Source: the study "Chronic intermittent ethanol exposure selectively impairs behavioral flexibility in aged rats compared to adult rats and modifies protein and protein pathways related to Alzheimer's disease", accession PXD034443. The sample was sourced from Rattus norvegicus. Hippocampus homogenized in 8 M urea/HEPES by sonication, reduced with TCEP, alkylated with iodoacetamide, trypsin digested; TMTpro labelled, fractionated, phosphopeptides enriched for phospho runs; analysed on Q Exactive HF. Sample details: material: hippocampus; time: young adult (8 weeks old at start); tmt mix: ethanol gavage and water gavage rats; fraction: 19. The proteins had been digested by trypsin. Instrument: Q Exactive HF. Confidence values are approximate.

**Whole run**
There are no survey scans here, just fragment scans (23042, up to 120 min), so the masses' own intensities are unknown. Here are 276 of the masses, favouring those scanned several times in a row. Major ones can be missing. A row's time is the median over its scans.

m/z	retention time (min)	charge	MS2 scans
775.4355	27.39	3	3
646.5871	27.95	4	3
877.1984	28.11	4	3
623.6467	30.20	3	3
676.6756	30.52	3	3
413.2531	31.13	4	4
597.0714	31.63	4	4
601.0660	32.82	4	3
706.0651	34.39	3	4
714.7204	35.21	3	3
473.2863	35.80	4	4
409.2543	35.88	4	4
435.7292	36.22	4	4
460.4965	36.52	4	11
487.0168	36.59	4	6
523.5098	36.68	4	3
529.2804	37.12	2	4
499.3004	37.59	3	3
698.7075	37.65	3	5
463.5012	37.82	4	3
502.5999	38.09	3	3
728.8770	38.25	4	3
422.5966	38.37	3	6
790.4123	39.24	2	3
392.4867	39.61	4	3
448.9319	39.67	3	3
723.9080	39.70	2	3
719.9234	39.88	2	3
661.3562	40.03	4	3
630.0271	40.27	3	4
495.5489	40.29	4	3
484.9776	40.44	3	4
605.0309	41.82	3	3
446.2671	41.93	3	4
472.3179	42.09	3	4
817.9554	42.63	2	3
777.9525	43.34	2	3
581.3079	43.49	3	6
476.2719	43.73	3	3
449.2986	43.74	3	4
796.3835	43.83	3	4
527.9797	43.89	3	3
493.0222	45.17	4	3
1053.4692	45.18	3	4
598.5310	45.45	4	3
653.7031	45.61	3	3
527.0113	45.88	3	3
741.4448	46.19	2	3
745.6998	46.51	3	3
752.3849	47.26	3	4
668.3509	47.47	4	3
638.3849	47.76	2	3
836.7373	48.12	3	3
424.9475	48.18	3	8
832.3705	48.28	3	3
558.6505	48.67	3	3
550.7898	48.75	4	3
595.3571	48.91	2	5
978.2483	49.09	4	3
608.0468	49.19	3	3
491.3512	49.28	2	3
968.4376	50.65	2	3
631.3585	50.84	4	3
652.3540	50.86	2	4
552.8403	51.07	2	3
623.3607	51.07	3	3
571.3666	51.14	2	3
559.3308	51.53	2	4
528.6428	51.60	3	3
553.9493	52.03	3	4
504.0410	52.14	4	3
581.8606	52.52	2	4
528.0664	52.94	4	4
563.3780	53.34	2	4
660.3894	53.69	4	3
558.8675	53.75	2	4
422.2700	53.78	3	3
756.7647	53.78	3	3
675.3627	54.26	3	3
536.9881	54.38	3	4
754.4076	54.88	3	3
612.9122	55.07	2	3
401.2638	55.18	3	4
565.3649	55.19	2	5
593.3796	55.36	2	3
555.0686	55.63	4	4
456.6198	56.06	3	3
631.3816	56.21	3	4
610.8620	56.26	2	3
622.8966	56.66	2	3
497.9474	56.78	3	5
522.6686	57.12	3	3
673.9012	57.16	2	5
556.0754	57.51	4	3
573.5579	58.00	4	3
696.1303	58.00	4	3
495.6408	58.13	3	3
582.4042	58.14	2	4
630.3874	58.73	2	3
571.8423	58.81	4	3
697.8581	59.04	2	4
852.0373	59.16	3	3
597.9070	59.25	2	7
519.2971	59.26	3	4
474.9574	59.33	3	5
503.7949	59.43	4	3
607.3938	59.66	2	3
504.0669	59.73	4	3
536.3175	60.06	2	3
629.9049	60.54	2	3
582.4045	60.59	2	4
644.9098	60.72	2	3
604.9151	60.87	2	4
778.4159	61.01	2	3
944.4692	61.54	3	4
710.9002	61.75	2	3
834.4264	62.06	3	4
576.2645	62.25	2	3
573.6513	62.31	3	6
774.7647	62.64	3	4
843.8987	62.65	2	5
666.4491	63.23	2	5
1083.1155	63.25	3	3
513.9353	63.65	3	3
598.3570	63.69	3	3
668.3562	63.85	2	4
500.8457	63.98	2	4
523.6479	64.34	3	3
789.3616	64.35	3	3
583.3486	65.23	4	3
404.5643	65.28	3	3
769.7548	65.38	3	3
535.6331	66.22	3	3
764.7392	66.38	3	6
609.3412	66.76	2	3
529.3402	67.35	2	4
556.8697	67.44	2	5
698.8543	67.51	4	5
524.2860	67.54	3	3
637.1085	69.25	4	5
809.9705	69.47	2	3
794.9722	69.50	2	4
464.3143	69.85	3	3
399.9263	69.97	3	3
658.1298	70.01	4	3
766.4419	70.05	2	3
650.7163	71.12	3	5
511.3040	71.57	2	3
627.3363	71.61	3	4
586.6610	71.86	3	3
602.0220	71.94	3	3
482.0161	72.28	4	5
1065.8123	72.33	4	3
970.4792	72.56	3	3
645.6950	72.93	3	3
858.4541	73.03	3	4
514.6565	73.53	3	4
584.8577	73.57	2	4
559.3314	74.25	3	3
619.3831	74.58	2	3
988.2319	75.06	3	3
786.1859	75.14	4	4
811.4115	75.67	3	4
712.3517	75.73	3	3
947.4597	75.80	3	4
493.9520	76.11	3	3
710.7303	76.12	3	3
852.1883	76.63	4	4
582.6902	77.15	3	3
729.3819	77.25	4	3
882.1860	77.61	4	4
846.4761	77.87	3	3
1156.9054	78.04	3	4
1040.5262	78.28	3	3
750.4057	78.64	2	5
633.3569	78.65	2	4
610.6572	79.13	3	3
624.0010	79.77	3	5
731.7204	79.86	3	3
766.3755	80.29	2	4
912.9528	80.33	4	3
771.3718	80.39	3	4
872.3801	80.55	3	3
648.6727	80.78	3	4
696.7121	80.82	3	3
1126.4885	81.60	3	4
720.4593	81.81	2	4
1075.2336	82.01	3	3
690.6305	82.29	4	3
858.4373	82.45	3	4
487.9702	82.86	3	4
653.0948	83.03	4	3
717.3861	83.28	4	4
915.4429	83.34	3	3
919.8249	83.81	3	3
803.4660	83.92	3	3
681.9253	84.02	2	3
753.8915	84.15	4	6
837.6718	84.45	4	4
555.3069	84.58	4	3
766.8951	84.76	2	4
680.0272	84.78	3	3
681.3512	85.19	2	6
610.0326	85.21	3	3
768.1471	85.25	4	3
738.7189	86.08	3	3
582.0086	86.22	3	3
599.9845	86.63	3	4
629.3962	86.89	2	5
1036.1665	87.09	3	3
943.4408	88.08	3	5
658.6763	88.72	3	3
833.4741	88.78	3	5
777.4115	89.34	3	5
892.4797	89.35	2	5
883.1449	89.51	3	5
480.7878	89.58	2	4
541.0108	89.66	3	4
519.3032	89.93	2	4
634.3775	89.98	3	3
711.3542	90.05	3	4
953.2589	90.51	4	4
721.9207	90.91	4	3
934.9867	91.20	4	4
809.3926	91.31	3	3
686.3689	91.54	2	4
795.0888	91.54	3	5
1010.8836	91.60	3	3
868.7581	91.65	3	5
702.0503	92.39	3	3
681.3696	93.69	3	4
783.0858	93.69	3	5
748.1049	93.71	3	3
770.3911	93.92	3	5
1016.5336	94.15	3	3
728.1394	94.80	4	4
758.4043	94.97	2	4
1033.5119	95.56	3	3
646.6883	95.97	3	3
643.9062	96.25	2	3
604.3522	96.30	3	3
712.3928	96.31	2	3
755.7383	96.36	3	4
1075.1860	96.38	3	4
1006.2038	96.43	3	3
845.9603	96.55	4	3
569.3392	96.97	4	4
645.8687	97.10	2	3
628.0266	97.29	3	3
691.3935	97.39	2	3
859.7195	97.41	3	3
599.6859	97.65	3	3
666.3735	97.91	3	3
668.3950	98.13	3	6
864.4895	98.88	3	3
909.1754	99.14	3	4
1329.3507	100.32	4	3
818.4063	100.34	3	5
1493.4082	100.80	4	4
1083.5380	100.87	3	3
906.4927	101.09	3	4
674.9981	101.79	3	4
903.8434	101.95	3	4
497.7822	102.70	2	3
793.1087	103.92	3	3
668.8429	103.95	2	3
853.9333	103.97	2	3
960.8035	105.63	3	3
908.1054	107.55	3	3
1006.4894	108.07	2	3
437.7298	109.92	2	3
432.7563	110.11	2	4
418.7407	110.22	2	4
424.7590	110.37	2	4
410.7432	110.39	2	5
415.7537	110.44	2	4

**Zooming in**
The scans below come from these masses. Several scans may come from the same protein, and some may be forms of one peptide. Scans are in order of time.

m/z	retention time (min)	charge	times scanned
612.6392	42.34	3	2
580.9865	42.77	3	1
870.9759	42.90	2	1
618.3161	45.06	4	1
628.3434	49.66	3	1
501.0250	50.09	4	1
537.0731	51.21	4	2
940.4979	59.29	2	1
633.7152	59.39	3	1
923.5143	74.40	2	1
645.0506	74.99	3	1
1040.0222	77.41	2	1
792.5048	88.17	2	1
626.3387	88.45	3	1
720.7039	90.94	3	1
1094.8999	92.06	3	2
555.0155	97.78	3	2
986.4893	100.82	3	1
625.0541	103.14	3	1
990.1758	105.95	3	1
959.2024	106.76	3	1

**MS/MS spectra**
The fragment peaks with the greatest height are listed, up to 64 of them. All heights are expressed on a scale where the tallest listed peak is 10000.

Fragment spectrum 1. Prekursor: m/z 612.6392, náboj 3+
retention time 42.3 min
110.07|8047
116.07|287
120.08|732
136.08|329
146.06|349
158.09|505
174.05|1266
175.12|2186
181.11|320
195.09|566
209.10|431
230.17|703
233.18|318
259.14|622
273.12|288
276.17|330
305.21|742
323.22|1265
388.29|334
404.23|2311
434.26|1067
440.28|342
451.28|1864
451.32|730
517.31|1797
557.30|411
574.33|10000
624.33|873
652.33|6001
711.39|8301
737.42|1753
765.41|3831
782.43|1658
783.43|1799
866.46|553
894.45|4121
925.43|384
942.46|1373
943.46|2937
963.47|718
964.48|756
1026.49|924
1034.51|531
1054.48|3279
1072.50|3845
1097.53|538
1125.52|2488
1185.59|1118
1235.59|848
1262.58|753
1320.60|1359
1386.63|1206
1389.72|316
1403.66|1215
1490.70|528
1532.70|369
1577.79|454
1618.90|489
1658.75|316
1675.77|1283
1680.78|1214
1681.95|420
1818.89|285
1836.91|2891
First choice: [TMTpro]-EW[Dioxidation]IEC[Carbamidomethyl]AHGIGATR, probability 0.90
Source protein: NADH dehydrogenase [ubiquinone] iron-sulfur protein 5 (rCG_31129, A6IS32)
Peak annotations: [(110.07, "imm H"), (158.09, "y1-17"), (175.12, "y1"), (181.11, "int AH-28"), (195.09, "int HG"), (209.10, "int AH"), (259.14, "y2-17"), (276.17, "y2"), (305.21, "intact tag"), (404.23, "y4"), (434.26, "b1"), (517.31, "y5"), (557.30, "y6-17"), (574.33, "y6"), (624.33, "a2"), (652.33, "b2"), (711.39, "y7"), (737.42, "a3"), (765.41, "b3"), (782.43, "y8"), (866.46, "a4"), (894.45, "b4"), (925.43, "y9-17"), (942.46, "y9"), (1026.49, "a5"), (1054.48, "b5"), (1097.53, "a6"), (1125.52, "b6"), (1262.58, "b7")]

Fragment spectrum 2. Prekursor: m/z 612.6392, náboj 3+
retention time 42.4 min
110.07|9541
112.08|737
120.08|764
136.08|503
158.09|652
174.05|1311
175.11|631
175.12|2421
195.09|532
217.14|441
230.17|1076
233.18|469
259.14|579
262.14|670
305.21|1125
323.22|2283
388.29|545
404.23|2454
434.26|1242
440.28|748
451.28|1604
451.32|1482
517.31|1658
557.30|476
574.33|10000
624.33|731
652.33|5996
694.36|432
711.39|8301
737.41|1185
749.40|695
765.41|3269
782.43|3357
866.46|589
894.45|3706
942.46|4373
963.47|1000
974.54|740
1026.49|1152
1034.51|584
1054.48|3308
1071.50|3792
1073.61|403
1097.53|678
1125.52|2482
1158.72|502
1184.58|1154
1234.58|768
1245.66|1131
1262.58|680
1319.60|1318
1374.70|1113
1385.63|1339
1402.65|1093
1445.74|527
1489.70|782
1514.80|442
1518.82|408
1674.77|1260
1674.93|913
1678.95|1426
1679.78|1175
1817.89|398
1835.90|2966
The same precursor as scan 1 and at about the same time. Recurring here: scan 1's b7, y1, y4, y5, y6, y7, y8 and y9.
First choice: [TMTpro]-EW[Dioxidation]IEC[Carbamidomethyl]AHGIGATR, probability 0.90
Source protein: NADH dehydrogenase [ubiquinone] iron-sulfur protein 5 (rCG_31129, A6IS32)
Peak annotations: [(110.07, "imm H"), (158.09, "y1-17"), (175.12, "y1"), (195.09, "int HG"), (259.14, "y2-17"), (305.21, "intact tag"), (404.23, "y4"), (434.26, "b1"), (517.31, "y5"), (557.30, "y6-17"), (574.33, "y6"), (624.33, "a2"), (652.33, "b2"), (694.36, "y7-17"), (711.39, "y7"), (737.41, "a3"), (765.41, "b3"), (782.43, "y8"), (866.46, "a4"), (894.45, "b4"), (942.46, "y9"), (1026.49, "a5"), (1054.48, "b5"), (1071.50, "y10"), (1097.53, "a6"), (1125.52, "b6"), (1184.58, "y11"), (1234.58, "a7"), (1262.58, "b7"), (1319.60, "b8"), (1385.63, "y12-17"), (1402.65, "y12"), (1489.70, "b10"), (1835.90, "p")]

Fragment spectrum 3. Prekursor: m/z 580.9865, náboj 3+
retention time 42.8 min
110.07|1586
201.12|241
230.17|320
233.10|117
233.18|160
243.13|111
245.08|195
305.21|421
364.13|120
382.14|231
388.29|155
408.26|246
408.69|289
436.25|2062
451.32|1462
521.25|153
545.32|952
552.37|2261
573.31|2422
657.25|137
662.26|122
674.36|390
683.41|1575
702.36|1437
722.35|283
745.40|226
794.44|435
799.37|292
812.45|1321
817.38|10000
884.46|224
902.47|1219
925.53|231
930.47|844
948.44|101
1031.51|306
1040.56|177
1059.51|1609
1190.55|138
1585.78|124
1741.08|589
First choice: [TMTpro]-AC[Carbamidomethyl]EGPELQTK[TMTpro], probability 0.90
Source protein: Adhesion G protein-coupled receptor B2 (Adgrb2, D3ZN99)
Peak annotations: [(305.21, "intact tag"), (451.32, "y1"), (552.37, "y2"), (674.36, "y9-18^2+"), (722.35, "b4"), (948.44, "b6")]
Likely co-fragmented peptide: [TMTpro]-MHEDIEMTK[TMTpro] [z=3] - b2 573.31, y3 683.41, b3 702.36, y4 812.45, b4 817.38, y5 925.53, b5 930.47, y6 1040.56, b6 1059.51, b7 1190.55

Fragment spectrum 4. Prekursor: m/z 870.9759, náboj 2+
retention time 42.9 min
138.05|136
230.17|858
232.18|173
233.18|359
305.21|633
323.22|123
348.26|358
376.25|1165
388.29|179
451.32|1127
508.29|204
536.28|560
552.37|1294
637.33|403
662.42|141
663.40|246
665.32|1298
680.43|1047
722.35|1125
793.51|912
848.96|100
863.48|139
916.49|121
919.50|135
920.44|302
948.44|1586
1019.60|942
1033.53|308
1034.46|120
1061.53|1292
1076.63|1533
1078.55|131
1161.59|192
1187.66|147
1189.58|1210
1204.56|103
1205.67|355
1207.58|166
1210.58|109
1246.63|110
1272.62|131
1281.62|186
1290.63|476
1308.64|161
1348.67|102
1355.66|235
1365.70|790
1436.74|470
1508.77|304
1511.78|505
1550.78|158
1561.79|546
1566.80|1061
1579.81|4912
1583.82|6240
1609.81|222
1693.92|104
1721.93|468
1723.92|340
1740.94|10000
Same neutral mass as scan 3, at another charge and at about the same time. Shared peaks include that scan's b4, b6, y1 and y2.
First choice: [TMTpro]-AC[Carbamidomethyl]EGPELQTK[TMTpro], probability 0.99
Source protein: Adhesion G protein-coupled receptor B2 (Adgrb2, D3ZN99)
Peak annotations: [(305.21, "intact tag"), (348.26, "a1"), (376.25, "b1"), (451.32, "y1"), (508.29, "a2"), (536.28, "b2"), (552.37, "y2"), (637.33, "a3"), (662.42, "y3-18"), (663.40, "y3-17"), (665.32, "b3"), (680.43, "y3"), (722.35, "b4"), (793.51, "y4"), (920.44, "a6"), (948.44, "b6"), (1019.60, "y6"), (1033.53, "a7"), (1061.53, "b7"), (1076.63, "y7"), (1161.59, "a8"), (1187.66, "y8-18"), (1189.58, "b8"), (1205.67, "y8"), (1272.62, "b9-18"), (1290.63, "b9"), (1348.67, "y9-17"), (1365.70, "y9"), (1740.94, "p")]

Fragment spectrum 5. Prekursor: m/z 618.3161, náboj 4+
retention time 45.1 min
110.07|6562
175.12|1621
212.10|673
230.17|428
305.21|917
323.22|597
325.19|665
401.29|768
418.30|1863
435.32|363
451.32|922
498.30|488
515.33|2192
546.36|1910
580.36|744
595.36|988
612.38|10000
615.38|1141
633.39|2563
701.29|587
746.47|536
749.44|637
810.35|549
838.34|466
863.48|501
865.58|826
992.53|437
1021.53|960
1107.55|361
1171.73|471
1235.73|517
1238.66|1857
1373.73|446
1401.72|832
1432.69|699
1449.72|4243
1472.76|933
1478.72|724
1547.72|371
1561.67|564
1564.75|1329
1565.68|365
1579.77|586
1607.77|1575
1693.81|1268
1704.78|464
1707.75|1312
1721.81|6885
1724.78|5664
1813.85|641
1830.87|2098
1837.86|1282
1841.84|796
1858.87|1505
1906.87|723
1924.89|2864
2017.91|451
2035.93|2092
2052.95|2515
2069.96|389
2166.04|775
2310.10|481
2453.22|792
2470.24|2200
First choice: [TMTpro]-LQSIC[Carbamidomethyl]DGERDENHPNLIR, probability 0.99
Source protein: Glycolipid transfer protein (GLTP, B0BNM9)
Peak annotations: [(110.07, "imm H"), (175.12, "y1"), (212.10, "int PN"), (305.21, "intact tag"), (325.19, "int PNL"), (401.29, "y3"), (418.30, "b1"), (498.30, "y4-17"), (515.33, "y4"), (546.36, "b2"), (595.36, "y5-17"), (612.38, "y5"), (615.38, "b3-18"), (633.39, "b3"), (746.47, "b4"), (749.44, "y6"), (863.48, "y7"), (992.53, "y8"), (1021.53, "b6"), (1107.55, "y9"), (1432.69, "y12-17"), (1449.72, "y12"), (1478.72, "b10"), (1547.72, "y13-17"), (1564.75, "y13"), (1579.77, "a11"), (1607.77, "b11"), (1693.81, "a12"), (1704.78, "b12-17"), (1707.75, "y14-17"), (1721.81, "b12"), (1724.78, "y14"), (1830.87, "a13"), (1837.86, "y15"), (1841.84, "b13-17"), (1858.87, "b13"), (1906.87, "y16-18"), (1924.89, "y16"), (2035.93, "y17-17"), (2052.95, "y17"), (2069.96, "b15"), (2166.04, "b16-17"), (2470.24, "p")]

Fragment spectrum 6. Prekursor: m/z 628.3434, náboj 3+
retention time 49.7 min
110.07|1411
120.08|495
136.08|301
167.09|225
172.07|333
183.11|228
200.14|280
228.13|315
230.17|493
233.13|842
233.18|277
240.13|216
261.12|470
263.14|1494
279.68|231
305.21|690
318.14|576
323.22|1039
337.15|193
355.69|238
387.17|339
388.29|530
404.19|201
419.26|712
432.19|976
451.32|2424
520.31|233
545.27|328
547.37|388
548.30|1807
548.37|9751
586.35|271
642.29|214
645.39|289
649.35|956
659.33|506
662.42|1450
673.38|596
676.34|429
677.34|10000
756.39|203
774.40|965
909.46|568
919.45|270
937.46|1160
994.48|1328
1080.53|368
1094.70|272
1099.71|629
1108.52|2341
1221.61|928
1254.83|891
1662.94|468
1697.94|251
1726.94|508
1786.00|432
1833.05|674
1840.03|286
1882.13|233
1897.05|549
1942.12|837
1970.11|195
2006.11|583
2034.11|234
First choice: [TMTpro]-NEEPYGNLNPK[TMTpro], probability 0.99
Source protein: Phosphatidylinositol 4-kinase type 2-alpha (Pi4k2a, Q99M64)
Peak annotations: [(136.08, "imm Y"), (172.07, "int GN"), (200.14, "int NL-28"), (228.13, "int NL"), (233.13, "int PY-28"), (261.12, "int PY"), (305.21, "intact tag"), (318.14, "int PYG"), (419.26, "b1"), (432.19, "int PYGN"), (451.32, "y1"), (520.31, "a2"), (545.27, "int PYGNL"), (548.30, "b2"), (548.37, "y2"), (645.39, "y3-17"), (649.35, "a3"), (659.33, "b3-18"), (662.42, "y3"), (677.34, "b3"), (756.39, "b4-18"), (774.40, "b4"), (909.46, "a5"), (919.45, "b5-18"), (937.46, "b5"), (994.48, "b6"), (1080.53, "a7"), (1108.52, "b7"), (1221.61, "b8")]

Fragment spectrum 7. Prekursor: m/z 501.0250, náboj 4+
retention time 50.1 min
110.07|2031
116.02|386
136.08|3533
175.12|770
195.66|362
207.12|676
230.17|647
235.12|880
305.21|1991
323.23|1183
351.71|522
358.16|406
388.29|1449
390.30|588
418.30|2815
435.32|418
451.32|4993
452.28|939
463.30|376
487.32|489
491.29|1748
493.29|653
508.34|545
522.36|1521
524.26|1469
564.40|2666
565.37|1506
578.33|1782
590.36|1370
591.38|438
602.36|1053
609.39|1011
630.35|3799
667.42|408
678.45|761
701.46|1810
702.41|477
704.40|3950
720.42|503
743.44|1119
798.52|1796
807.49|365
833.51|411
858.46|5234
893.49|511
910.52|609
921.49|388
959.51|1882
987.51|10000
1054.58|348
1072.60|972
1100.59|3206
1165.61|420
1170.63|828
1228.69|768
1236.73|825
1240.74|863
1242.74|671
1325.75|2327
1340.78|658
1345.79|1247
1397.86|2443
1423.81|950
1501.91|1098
First choice: [TMTpro]-TSHIDELYESAK[TMTpro], probability 0.99
Source protein: Glutaminase kidney isoform, mitochondrial (Gls, P13264)
Peak annotations: [(110.07, "imm H"), (136.08, "imm Y"), (305.21, "intact tag"), (358.16, "int IDE"), (451.32, "y1"), (493.29, "b2"), (522.36, "y2"), (591.38, "y3-18"), (602.36, "a3"), (609.39, "y3"), (630.35, "b3"), (720.42, "y4-18"), (743.44, "b4"), (858.46, "b5"), (959.51, "a6"), (987.51, "b6"), (1072.60, "a7"), (1100.59, "b7")]

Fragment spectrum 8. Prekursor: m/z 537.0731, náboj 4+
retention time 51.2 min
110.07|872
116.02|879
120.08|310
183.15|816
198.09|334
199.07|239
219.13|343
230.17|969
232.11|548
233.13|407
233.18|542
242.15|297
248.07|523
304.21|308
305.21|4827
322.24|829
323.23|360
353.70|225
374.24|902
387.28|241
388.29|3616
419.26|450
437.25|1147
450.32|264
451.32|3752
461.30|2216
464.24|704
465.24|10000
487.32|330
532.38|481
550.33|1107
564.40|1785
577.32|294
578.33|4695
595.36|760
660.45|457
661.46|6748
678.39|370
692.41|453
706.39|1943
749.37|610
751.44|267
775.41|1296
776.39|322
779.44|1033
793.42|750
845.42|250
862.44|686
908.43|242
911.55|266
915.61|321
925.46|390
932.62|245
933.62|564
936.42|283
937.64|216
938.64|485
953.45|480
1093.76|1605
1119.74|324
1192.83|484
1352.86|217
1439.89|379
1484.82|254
First choice: [TMTpro]-C[Carbamidomethyl]LQSC[Carbamidomethyl]VK[TMTpro]PLK[TMTpro], probability 0.99
Source protein: Glutaminase kidney isoform, mitochondrial (Gls, P13264)
Peak annotations: [(242.15, "int LQ"), (248.07, "int SC[Carbamidomethyl]"), (305.21, "intact tag"), (437.25, "a1"), (451.32, "y1"), (465.24, "b1"), (532.38, "int VK[TMTpro]"), (550.33, "a2"), (564.40, "y2"), (578.33, "b2"), (661.46, "y3"), (678.39, "a3"), (692.41, "int C[Carbamidomethyl]VK[TMTpro]"), (706.39, "b3"), (775.41, "b4-18"), (776.39, "b4-17"), (779.44, "int SC[Carbamidomethyl]VK[TMTpro]"), (793.42, "b4"), (925.46, "a5"), (936.42, "b5-17"), (953.45, "b5"), (1093.76, "y4"), (1192.83, "y5"), (1352.86, "y6"), (1439.89, "y7"), (1484.82, "b7")]

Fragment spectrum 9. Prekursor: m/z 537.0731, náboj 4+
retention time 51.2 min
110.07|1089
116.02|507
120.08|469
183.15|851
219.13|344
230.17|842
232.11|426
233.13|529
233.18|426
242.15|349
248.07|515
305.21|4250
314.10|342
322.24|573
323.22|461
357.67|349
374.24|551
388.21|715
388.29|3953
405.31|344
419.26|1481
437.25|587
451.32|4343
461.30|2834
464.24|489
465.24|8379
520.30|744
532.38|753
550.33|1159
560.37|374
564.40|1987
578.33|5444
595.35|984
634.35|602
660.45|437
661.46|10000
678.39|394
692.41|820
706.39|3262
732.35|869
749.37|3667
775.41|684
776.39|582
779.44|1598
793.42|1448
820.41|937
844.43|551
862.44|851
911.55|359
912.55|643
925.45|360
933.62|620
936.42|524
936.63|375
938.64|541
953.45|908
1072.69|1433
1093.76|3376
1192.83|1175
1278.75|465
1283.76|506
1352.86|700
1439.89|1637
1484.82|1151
Same precursor as scan 8 and at about the same time. Shared peaks include scan 8's b7, y1, y2, y3, y4, y5, y6 and y7.
First choice: [TMTpro]-C[Carbamidomethyl]LQSC[Carbamidomethyl]VK[TMTpro]PLK[TMTpro], probability 0.99
Source protein: Glutaminase kidney isoform, mitochondrial (Gls, P13264)
Peak annotations: [(242.15, "int LQ"), (248.07, "int SC[Carbamidomethyl]"), (305.21, "intact tag"), (437.25, "a1"), (451.32, "y1"), (465.24, "b1"), (532.38, "int VK[TMTpro]"), (550.33, "a2"), (564.40, "y2"), (578.33, "b2"), (661.46, "y3"), (678.39, "a3"), (692.41, "int C[Carbamidomethyl]VK[TMTpro]"), (706.39, "b3"), (775.41, "b4-18"), (776.39, "b4-17"), (779.44, "int SC[Carbamidomethyl]VK[TMTpro]"), (793.42, "b4"), (925.45, "a5"), (936.42, "b5-17"), (953.45, "b5"), (1093.76, "y4"), (1192.83, "y5"), (1352.86, "y6"), (1439.89, "y7"), (1484.82, "b7")]

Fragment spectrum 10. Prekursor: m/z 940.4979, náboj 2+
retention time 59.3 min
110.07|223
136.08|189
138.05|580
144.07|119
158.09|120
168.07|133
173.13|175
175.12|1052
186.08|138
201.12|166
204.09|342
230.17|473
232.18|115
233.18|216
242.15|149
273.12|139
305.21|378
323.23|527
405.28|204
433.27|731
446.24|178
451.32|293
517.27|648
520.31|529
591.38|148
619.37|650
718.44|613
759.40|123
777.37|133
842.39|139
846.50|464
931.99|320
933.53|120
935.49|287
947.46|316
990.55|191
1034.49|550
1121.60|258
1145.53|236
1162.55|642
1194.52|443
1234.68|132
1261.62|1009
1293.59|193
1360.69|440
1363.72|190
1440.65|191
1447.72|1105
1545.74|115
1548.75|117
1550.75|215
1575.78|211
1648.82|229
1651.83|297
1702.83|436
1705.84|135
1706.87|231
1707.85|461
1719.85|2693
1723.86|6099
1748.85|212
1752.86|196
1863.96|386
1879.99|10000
First choice: [TMTpro]-QSVVQSGMLEAGVDR, probability 0.99
Source protein: Biorientation of chromosomes in cell division protein 1 (Bod1, Q6AYJ2)
Peak annotations: [(158.09, "y1-17"), (175.12, "y1"), (273.12, "y2-17"), (305.21, "intact tag"), (405.28, "a1"), (433.27, "b1"), (446.24, "y4"), (517.27, "y5"), (520.31, "b2"), (591.38, "a3"), (619.37, "b3"), (718.44, "b4"), (759.40, "y7"), (846.50, "b5"), (933.53, "b6"), (947.46, "y9"), (990.55, "b7"), (1034.49, "y10"), (1121.60, "b8"), (1145.53, "y11-17"), (1162.55, "y11"), (1234.68, "b9"), (1261.62, "y12"), (1360.69, "y13"), (1363.72, "b10"), (1447.72, "y14"), (1879.99, "p")]

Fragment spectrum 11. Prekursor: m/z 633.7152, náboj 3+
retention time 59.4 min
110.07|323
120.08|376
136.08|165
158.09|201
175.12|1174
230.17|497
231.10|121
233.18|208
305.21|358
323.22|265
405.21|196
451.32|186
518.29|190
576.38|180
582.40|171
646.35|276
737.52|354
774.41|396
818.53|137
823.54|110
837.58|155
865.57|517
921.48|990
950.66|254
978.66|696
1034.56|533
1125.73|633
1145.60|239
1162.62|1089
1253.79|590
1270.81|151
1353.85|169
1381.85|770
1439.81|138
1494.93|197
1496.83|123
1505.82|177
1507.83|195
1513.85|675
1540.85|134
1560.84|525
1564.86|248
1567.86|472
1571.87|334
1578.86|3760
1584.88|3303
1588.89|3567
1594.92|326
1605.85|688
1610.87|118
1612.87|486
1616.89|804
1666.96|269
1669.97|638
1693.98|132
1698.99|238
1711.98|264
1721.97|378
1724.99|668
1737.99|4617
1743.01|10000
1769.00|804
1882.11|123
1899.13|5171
First choice: [TMTpro]-K[TMTpro]QIFQQLTER, probability 0.99
Source protein: Tectonin beta-propeller repeat-containing protein 1 (Tecpr1, Q3ZBA0)
Peak annotations: [(120.08, "imm F"), (158.09, "y1-17"), (175.12, "y1"), (305.21, "intact tag"), (405.21, "y3"), (518.29, "y4"), (646.35, "y5"), (737.52, "b1"), (774.41, "y6"), (837.58, "a2"), (865.57, "b2"), (921.48, "y7"), (950.66, "a3"), (978.66, "b3"), (1034.56, "y8"), (1125.73, "b4"), (1145.60, "y9-17"), (1162.62, "y9"), (1253.79, "b5"), (1353.85, "a6"), (1381.85, "b6"), (1494.93, "b7"), (1899.13, "p")]

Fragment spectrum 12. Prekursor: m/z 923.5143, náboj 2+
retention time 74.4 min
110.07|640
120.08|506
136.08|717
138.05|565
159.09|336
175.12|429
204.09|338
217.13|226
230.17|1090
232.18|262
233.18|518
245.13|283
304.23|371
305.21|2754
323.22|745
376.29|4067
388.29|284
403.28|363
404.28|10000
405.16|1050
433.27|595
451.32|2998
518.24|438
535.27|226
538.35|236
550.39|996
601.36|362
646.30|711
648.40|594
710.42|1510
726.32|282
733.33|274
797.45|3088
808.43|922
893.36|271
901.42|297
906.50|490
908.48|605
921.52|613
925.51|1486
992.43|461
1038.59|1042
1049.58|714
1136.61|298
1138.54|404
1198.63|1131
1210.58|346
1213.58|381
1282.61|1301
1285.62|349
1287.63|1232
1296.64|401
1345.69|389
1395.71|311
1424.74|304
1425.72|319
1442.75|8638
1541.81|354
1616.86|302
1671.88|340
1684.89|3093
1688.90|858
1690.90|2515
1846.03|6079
First choice: [TMTpro]-VPFC[Carbamidomethyl]LQSC[Carbamidomethyl]VK[TMTpro], probability 0.99
Source protein: Glutaminase kidney isoform, mitochondrial (Gls, P13264)
Peak annotations: [(120.08, "imm F"), (217.13, "int PF-28"), (245.13, "int PF"), (305.21, "intact tag"), (376.29, "a1"), (404.28, "b1"), (405.16, "int PFC[Carbamidomethyl]"), (451.32, "y1"), (518.24, "int PFC[Carbamidomethyl]L"), (550.39, "y2"), (646.30, "int PFC[Carbamidomethyl]LQ"), (648.40, "b3"), (710.42, "y3"), (733.33, "int PFC[Carbamidomethyl]LQS"), (797.45, "y4"), (808.43, "b4"), (908.48, "y5-17"), (921.52, "b5"), (925.51, "y5"), (1038.59, "y6"), (1049.58, "b6"), (1136.61, "b7"), (1198.63, "y7"), (1296.64, "b8"), (1345.69, "y8"), (1395.71, "b9"), (1424.74, "y9-18"), (1425.72, "y9-17"), (1442.75, "y9"), (1846.03, "p")]

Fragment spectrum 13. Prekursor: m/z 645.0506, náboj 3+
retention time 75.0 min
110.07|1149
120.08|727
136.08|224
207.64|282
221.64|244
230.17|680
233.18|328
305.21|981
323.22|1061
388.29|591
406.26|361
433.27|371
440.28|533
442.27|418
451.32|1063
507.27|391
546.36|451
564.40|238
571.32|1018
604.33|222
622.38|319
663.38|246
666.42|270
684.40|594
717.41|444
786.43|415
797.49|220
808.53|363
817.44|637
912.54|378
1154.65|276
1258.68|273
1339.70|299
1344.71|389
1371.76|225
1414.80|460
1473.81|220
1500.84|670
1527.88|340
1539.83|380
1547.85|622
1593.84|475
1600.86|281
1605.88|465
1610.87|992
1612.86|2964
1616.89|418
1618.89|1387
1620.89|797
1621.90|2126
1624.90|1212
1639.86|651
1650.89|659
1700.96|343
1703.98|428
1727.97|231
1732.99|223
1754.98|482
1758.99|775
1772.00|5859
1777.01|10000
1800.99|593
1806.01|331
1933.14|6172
First choice: not identified

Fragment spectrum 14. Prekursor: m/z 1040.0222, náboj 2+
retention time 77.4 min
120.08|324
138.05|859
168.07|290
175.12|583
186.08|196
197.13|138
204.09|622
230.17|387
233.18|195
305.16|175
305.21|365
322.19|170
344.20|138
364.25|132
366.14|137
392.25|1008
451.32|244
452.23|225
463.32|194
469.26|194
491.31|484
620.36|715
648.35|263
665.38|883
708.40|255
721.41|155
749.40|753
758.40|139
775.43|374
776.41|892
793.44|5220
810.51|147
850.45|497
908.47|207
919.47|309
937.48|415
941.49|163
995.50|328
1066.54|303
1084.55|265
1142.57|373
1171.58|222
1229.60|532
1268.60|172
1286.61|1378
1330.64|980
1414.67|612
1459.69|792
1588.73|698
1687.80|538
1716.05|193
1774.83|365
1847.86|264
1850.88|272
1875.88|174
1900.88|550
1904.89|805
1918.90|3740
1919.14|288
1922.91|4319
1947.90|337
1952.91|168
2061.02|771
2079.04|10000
First choice: [TMTpro]-SVEETSFSDQPVFFR, probability 0.99
Source protein: Autophagy related 2B (Atg2b, F1MAF8)
Peak annotations: [(120.08, "imm F"), (175.12, "y1"), (197.13, "int PV"), (305.16, "y2-17"), (305.21, "intact tag"), (322.19, "y2"), (344.20, "int PVF"), (364.25, "a1"), (392.25, "b1"), (452.23, "y3-17"), (463.32, "a2"), (469.26, "y3"), (491.31, "b2"), (620.36, "b3"), (648.35, "y5-17"), (665.38, "y5"), (721.41, "a4"), (749.40, "b4"), (776.41, "y6-17"), (793.44, "y6"), (850.45, "b5"), (908.47, "y7"), (919.47, "b6-18"), (937.48, "b6"), (995.50, "y8"), (1066.54, "b7-18"), (1084.55, "b7"), (1142.57, "y9"), (1171.58, "b8"), (1229.60, "y10"), (1268.60, "b9-18"), (1286.61, "b9"), (1330.64, "y11"), (1414.67, "b10"), (1459.69, "y12"), (1588.73, "y13"), (1687.80, "y14"), (2079.04, "p")]

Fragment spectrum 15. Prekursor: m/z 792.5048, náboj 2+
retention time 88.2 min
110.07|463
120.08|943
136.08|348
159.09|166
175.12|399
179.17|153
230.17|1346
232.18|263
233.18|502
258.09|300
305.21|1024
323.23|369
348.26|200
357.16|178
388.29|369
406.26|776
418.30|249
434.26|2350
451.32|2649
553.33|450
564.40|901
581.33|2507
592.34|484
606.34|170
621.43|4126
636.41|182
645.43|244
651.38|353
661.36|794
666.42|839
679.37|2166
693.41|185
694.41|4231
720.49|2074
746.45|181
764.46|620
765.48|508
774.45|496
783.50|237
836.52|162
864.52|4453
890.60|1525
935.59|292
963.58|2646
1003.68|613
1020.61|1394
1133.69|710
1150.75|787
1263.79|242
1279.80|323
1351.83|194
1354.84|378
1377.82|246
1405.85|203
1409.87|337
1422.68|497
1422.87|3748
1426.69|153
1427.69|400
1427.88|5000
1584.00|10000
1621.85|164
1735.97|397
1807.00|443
First choice: [TMTpro]-EFLVAVGLK[TMTpro], probability 0.99
Source protein: Autophagy related 2B (Atg2b, F1MAF8)
Peak annotations: [(120.08, "imm F"), (305.21, "intact tag"), (406.26, "a1"), (434.26, "b1"), (451.32, "y1"), (553.33, "a2"), (564.40, "y2"), (581.33, "b2"), (621.43, "y3"), (666.42, "a3"), (694.41, "b3"), (720.49, "y4"), (783.50, "p-18^2+"), (836.52, "a5"), (864.52, "b5"), (890.60, "y6"), (935.59, "a6"), (963.58, "b6"), (1003.68, "y7"), (1020.61, "b7"), (1133.69, "b8"), (1150.75, "y8"), (1584.00, "p")]

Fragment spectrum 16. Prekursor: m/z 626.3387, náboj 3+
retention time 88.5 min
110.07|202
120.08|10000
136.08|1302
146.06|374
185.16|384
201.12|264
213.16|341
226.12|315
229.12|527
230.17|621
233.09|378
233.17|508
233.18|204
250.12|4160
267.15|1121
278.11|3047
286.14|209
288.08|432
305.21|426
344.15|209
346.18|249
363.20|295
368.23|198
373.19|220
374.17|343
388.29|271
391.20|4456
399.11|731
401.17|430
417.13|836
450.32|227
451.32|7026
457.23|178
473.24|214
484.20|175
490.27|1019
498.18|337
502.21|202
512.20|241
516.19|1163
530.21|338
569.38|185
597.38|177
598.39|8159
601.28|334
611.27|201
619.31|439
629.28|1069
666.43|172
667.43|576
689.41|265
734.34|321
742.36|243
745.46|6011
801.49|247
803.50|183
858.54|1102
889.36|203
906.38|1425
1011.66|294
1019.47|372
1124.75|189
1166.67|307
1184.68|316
First choice: NYIVEDGDIIFFK[TMTpro], probability 0.99
Source protein: Obg-like ATPase 1 (Ola1, A0JPJ7)
Peak annotations: [(120.08, "imm F"), (136.08, "imm Y"), (185.16, "int IV-28"), (201.12, "int VE-28"), (213.16, "int IV"), (229.12, "int VE"), (250.12, "a2"), (278.11, "b2"), (286.14, "int GDI"), (288.08, "int DGD"), (305.21, "intact tag"), (344.15, "int VED"), (363.20, "a3"), (373.19, "b3-18"), (374.17, "b3-17"), (391.20, "b3"), (401.17, "int VEDG"), (417.13, "int EDGD"), (451.32, "y1"), (457.23, "int IVED"), (473.24, "b4-17"), (490.27, "b4"), (598.39, "y2"), (619.31, "b5"), (734.34, "b6"), (745.46, "y3"), (858.54, "y4"), (889.36, "b8-17"), (906.38, "b8"), (1019.47, "b9")]

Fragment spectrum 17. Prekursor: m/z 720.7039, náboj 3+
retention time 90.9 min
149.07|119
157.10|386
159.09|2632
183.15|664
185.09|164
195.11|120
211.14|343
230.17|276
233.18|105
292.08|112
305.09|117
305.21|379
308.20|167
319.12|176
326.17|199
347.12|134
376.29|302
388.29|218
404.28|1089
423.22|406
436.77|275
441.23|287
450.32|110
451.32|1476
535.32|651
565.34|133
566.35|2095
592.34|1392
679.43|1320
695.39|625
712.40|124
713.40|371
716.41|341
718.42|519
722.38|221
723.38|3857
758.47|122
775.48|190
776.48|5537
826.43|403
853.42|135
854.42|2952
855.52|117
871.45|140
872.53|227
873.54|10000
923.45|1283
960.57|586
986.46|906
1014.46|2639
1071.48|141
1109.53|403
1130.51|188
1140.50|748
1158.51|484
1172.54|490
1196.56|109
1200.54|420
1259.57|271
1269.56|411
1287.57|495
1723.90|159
First choice: [TMTpro]-VMGMMC[Carbamidomethyl]WSPPLDK[TMTpro], probability 0.99
Source protein: Glutaminase kidney isoform, mitochondrial (Gls, P13264)
Peak annotations: [(157.10, "int SP-28"), (159.09, "imm W"), (183.15, "int PL-28"), (185.09, "int SP"), (195.11, "int PP"), (211.14, "int PL"), (292.08, "int MC[Carbamidomethyl]"), (305.21, "intact tag"), (308.20, "int PPL"), (319.12, "int C[Carbamidomethyl]W-28"), (326.17, "int PLD"), (347.12, "int C[Carbamidomethyl]W"), (376.29, "a1"), (404.28, "b1"), (423.22, "int PPLD"), (451.32, "y1"), (535.32, "b2"), (566.35, "y2"), (592.34, "b3"), (679.43, "y3"), (695.39, "a4"), (723.38, "b4"), (758.47, "y4-18"), (776.48, "y4"), (826.43, "a5"), (854.42, "b5"), (855.52, "y5-18"), (873.54, "y5"), (960.57, "y6"), (986.46, "a6"), (1014.46, "b6"), (1172.54, "a7"), (1200.54, "b7"), (1259.57, "a8"), (1269.56, "b8-18"), (1287.57, "b8")]

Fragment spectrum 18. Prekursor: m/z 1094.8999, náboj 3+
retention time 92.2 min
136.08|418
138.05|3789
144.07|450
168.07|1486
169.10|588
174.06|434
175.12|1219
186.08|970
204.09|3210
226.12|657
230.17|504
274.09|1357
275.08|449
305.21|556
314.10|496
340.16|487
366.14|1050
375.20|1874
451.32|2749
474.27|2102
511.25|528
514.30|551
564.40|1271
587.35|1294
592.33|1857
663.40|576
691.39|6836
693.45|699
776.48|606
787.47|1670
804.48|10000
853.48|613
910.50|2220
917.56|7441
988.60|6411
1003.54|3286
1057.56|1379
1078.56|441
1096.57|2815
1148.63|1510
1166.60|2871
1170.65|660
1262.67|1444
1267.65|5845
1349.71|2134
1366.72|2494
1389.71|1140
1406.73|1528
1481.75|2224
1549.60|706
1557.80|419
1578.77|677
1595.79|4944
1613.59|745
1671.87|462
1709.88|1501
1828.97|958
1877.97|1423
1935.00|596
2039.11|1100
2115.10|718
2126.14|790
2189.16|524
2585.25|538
First choice: [TMTpro]-GTEVILAC[Carbamidomethyl]NSGPALNDVTYSESLIVAER, probability 0.99
Source protein: 4'-phosphopantetheine phosphatase (Pank4, G3V7T3)
Peak annotations: [(136.08, "imm Y"), (169.10, "int PA"), (175.12, "y1"), (226.12, "int GPA"), (275.08, "int C[Carbamidomethyl]N"), (305.21, "intact tag"), (375.20, "y3"), (474.27, "y4"), (511.25, "int PALND"), (587.35, "y5"), (592.33, "b3"), (663.40, "a4"), (691.39, "b4"), (776.48, "a5"), (787.47, "y7"), (804.48, "b5"), (917.56, "b6"), (988.60, "b7"), (1003.54, "y9"), (1148.63, "b8"), (1166.60, "y10"), (1262.67, "b9"), (1267.65, "y11"), (1349.71, "b10"), (1366.72, "y12"), (1389.71, "b11-17"), (1406.73, "b11"), (1481.75, "y13"), (1557.80, "b13-17"), (1578.77, "y14-17"), (1595.79, "y14")]

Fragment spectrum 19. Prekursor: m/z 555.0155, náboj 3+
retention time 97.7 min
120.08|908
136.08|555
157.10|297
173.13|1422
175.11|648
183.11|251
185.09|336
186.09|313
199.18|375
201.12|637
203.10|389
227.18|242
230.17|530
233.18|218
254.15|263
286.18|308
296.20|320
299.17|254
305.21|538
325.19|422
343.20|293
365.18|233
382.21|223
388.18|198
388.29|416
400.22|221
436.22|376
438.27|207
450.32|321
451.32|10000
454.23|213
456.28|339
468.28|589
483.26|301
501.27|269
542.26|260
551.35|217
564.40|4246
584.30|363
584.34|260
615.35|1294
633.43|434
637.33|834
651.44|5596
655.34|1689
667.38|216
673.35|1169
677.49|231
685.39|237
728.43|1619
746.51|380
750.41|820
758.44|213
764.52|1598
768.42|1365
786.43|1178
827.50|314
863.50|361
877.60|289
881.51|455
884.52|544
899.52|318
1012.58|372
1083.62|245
First choice: TTQGLTALLLSLK[TMTpro], probability 0.99
Source protein: Vacuolar protein sorting-associated protein 45 (Vps45, O08700)
Peak annotations: [(173.13, "int LS-28"), (175.11, "a2"), (183.11, "int LS-18"), (185.09, "b2-18"), (186.09, "int QG"), (199.18, "int LL-28"), (201.12, "int LS"), (203.10, "b2"), (227.18, "int LL"), (286.18, "int LTA"), (299.17, "int QGL"), (305.21, "intact tag"), (343.20, "int GLTA"), (388.18, "b4"), (400.22, "int TQGL"), (451.32, "y1"), (483.26, "b5-18"), (501.27, "b5"), (564.40, "y2"), (584.30, "b6-18"), (633.43, "y3-18"), (651.44, "y3"), (655.34, "b7-18"), (673.35, "b7"), (746.51, "y4-18"), (758.44, "a8"), (764.52, "y4"), (768.42, "b8-18"), (786.43, "b8"), (877.60, "y5"), (881.51, "b9-18"), (899.52, "b9")]

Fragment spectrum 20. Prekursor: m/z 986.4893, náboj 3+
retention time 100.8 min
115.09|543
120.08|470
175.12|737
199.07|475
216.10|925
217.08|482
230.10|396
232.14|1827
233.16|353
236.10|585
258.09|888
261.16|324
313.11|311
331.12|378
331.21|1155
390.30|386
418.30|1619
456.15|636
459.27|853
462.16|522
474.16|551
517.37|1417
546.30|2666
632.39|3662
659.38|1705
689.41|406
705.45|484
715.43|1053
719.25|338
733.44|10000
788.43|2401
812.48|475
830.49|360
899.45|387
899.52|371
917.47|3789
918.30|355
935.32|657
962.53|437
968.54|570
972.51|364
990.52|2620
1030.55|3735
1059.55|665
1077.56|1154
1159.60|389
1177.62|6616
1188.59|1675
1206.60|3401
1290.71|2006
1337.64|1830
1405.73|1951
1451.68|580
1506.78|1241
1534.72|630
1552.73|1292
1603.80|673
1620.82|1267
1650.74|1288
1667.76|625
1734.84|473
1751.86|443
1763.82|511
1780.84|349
First choice: [TMTpro]-IVDTPC[Carbamidomethyl]SEMNTDIFLEEISQVGR, probability 0.99
Source protein: Aminopeptidase-like 1 (Npepl1, A0A8I5Y6D5)
Peak annotations: [(120.08, "imm F"), (175.12, "y1"), (199.07, "int DT-18"), (216.10, "int NT"), (217.08, "int DT"), (230.10, "int PC[Carbamidomethyl]-28"), (232.14, "y2"), (233.16, "int IF-28"), (258.09, "int PC[Carbamidomethyl]"), (261.16, "int IF"), (313.11, "int NTD-18"), (331.12, "int NTD"), (331.21, "y3"), (390.30, "a1"), (418.30, "b1"), (459.27, "y4"), (462.16, "int SEMN"), (474.16, "int DTPC[Carbamidomethyl]"), (517.37, "b2"), (546.30, "y5"), (632.39, "b3"), (659.38, "y6"), (705.45, "a4"), (715.43, "b4-18"), (719.25, "int PC[Carbamidomethyl]SEMN"), (733.44, "b4"), (788.43, "y7"), (812.48, "b5-18"), (830.49, "b5"), (899.45, "y8-18"), (917.47, "y8"), (962.53, "a6"), (972.51, "b6-18"), (990.52, "b6"), (1030.55, "y9"), (1059.55, "b7-18"), (1077.56, "b7"), (1159.60, "y10-18"), (1177.62, "y10"), (1188.59, "b8-18"), (1206.60, "b8"), (1290.71, "y11"), (1337.64, "b9"), (1405.73, "y12"), (1451.68, "b10"), (1506.78, "y13"), (1534.72, "b11-18"), (1552.73, "b11"), (1603.80, "y14-17"), (1620.82, "y14"), (1650.74, "b12-17"), (1667.76, "b12"), (1734.84, "y15-17"), (1751.86, "y15"), (1763.82, "b13-17"), (1780.84, "b13")]

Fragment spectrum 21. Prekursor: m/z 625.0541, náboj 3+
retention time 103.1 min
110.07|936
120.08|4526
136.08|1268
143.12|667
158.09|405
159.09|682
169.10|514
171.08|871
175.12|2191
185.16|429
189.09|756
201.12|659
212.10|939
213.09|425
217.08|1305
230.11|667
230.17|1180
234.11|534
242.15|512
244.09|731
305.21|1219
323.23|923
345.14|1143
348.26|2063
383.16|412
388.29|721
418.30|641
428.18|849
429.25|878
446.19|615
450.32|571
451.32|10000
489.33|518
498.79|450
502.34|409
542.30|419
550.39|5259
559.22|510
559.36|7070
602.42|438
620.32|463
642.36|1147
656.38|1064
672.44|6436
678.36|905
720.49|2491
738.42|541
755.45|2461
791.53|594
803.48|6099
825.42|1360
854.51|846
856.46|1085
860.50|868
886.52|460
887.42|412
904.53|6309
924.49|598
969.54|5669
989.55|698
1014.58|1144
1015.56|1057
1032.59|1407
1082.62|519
First choice: IPAFLNVVDIAGLVK[TMTpro], probability 0.99
Source protein: Obg-like ATPase 1 (Ola1, A0JPJ7)
Peak annotations: [(120.08, "imm F"), (242.15, "int IAG"), (305.21, "intact tag"), (429.25, "b4"), (451.32, "y1"), (550.39, "y2"), (642.36, "int PAFLNV"), (656.38, "b6"), (720.49, "y4"), (738.42, "b7-17"), (755.45, "b7"), (791.53, "y5"), (854.51, "b8"), (969.54, "b9"), (1082.62, "b10")]

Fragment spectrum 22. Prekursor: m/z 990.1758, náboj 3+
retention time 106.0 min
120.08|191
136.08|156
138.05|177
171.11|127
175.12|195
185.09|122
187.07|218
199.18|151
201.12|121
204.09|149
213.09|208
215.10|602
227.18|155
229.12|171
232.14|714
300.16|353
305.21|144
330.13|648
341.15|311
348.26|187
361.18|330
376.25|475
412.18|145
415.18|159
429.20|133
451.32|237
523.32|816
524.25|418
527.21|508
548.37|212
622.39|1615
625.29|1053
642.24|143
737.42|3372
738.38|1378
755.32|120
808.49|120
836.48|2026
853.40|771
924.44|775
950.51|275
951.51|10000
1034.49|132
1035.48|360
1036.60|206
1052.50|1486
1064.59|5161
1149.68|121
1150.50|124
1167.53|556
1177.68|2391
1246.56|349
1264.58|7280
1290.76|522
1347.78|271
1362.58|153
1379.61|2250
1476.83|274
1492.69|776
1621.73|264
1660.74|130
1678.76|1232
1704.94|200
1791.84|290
First choice: [TMTpro]-AFVDVDLLLGEIDPDQADITYEGR, probability 0.99
Source protein: Golgi-associated PDZ and coiled-coil motif-containing protein (Gopc, A0A8I5ZTW6)
Peak annotations: [(120.08, "imm F"), (136.08, "imm Y"), (171.11, "int LG"), (175.12, "y1"), (185.09, "int DP-28"), (187.07, "int GE"), (199.18, "int LL-28"), (201.12, "int DL-28"), (213.09, "int DP"), (215.10, "int VD"), (227.18, "int LL"), (229.12, "int DL"), (232.14, "y2"), (300.16, "int LGE"), (305.21, "intact tag"), (330.13, "int DVD"), (341.15, "int PDQ"), (348.26, "a1"), (361.18, "y3"), (376.25, "b1"), (412.18, "int PDQA"), (415.18, "int GEID"), (429.20, "int VDVD"), (523.32, "b2"), (524.25, "y4"), (527.21, "int PDQAD"), (622.39, "b3"), (625.29, "y5"), (737.42, "b4"), (738.38, "y6"), (808.49, "a5"), (836.48, "b5"), (853.40, "y7"), (924.44, "y8"), (951.51, "b6"), (1034.49, "y9-18"), (1035.48, "y9-17"), (1036.60, "a7"), (1052.50, "y9"), (1064.59, "b7"), (1149.68, "a8"), (1150.50, "y10-17"), (1167.53, "y10"), (1177.68, "b8"), (1246.56, "y11-18"), (1264.58, "y11"), (1290.76, "b9"), (1347.78, "b10"), (1362.58, "y12-17"), (1379.61, "y12"), (1476.83, "b11"), (1492.69, "y13"), (1621.73, "y14"), (1660.74, "y15-18"), (1678.76, "y15"), (1704.94, "b13"), (1791.84, "y16")]

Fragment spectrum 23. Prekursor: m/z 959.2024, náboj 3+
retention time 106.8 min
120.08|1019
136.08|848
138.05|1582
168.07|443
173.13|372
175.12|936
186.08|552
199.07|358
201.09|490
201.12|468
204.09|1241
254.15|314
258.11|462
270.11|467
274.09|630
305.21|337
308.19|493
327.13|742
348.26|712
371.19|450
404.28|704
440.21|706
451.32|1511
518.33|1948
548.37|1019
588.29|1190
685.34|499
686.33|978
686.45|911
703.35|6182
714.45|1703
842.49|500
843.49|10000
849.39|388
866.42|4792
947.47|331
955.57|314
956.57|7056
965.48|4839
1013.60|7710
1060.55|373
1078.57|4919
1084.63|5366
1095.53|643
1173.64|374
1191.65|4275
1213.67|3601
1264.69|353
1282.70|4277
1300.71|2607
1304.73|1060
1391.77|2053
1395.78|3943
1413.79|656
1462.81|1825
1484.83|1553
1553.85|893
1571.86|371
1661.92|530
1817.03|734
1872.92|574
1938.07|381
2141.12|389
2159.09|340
First choice: [TMTpro]-VNPVEIGAESLASLLIVYPW[Oxidation]TQR, probability 0.65; [TMTpro]-VNPVEIGAESLASLLIVYP[Oxidation]WTQR, probability 0.05; anything else, probability 0.30
Source protein: Globin a1 (Hbb-b1, Q62669), if the peptide is right
Peak annotations, assuming the first: [(136.08, "imm Y"), (173.13, "int SL-28"), (175.12, "y1"), (201.09, "int AE"), (201.12, "int SL"), (258.11, "int GAE"), (305.21, "intact tag"), (371.19, "int EIGA"), (404.28, "b1"), (440.21, "int NPVE"), (518.33, "b2"), (588.29, "y4-18"), (685.34, "y5-18"), (686.33, "y5-17"), (686.45, "a4"), (703.35, "y5"), (714.45, "b4"), (843.49, "b5"), (849.39, "y6-17"), (866.42, "y6"), (947.47, "y7-18"), (956.57, "b6"), (965.48, "y7"), (1013.60, "b7"), (1060.55, "y8-18"), (1078.57, "y8"), (1084.63, "b8"), (1173.64, "y9-18"), (1191.65, "y9"), (1213.67, "b9"), (1282.70, "b10-18"), (1300.71, "b10"), (1304.73, "y10"), (1391.77, "y11"), (1395.78, "b11-18"), (1413.79, "b11"), (1462.81, "y12"), (1484.83, "b12"), (1553.85, "b13-18"), (1571.86, "b13")]

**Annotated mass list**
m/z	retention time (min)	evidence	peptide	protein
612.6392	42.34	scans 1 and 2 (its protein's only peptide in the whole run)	[TMTpro]-EW[Dioxidation]IEC[Carbamidomethyl]AHGIGATR	NADH dehydrogenase [ubiquinone] iron-sulfur protein 5 (A6IS32) (rests on one peptide)
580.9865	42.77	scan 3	[TMTpro]-AC[Carbamidomethyl]EGPELQTK[TMTpro]	Adgrb2
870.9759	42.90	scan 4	[TMTpro]-AC[Carbamidomethyl]EGPELQTK[TMTpro]	Adgrb2
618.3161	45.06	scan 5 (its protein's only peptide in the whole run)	[TMTpro]-LQSIC[Carbamidomethyl]DGERDENHPNLIR	GLTP (rests on one peptide)
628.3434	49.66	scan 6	[TMTpro]-NEEPYGNLNPK[TMTpro]	Pi4k2a
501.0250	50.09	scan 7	[TMTpro]-TSHIDELYESAK[TMTpro]	Gls
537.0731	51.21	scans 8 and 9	[TMTpro]-C[Carbamidomethyl]LQSC[Carbamidomethyl]VK[TMTpro]PLK[TMTpro]	Gls
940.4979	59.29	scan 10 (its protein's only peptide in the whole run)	[TMTpro]-QSVVQSGMLEAGVDR	Bod1 (rests on one peptide)
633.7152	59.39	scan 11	[TMTpro]-K[TMTpro]QIFQQLTER	Tecpr1
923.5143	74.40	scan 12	[TMTpro]-VPFC[Carbamidomethyl]LQSC[Carbamidomethyl]VK[TMTpro]	Gls
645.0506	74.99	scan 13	unlabelled	-
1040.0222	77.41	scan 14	[TMTpro]-SVEETSFSDQPVFFR	Atg2b
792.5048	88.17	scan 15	[TMTpro]-EFLVAVGLK[TMTpro]	Atg2b
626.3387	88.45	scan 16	NYIVEDGDIIFFK[TMTpro]	Ola1
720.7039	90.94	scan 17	[TMTpro]-VMGMMC[Carbamidomethyl]WSPPLDK[TMTpro]	Gls
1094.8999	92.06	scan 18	[TMTpro]-GTEVILAC[Carbamidomethyl]NSGPALNDVTYSESLIVAER	Pank4
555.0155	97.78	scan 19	TTQGLTALLLSLK[TMTpro]	Vps45
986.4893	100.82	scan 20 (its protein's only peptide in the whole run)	[TMTpro]-IVDTPC[Carbamidomethyl]SEMNTDIFLEEISQVGR	Npepl1 (rests on one peptide)
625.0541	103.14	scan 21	IPAFLNVVDIAGLVK[TMTpro]	Ola1
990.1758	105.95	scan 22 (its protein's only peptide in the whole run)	[TMTpro]-AFVDVDLLLGEIDPDQADITYEGR	Gopc (rests on one peptide)
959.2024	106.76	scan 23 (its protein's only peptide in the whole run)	[TMTpro]-VNPVEIGAESLASLLIVYPW[Oxidation]TQR (uncertain)	Hbb-b1, if the peptide is right (rests on one peptide)

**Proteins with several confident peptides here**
- Scans 7, 8, 9, 12 and 17: 4 peptides of Glutaminase kidney isoform, mitochondrial (Gls, P13264). These scans cover residues 233-244, 285-297 and 500-512 of its 674 residues.
- Scans 14 and 15: 2 peptides of Autophagy related 2B (Atg2b, F1MAF8). These scans cover residues 1187-1195 and 1793-1807 of its 2076 residues.
- Scans 16 and 21: 2 peptides of Obg-like ATPase 1 (Ola1, A0JPJ7). These scans cover residues 84-98 and 374-386 of its 396 residues.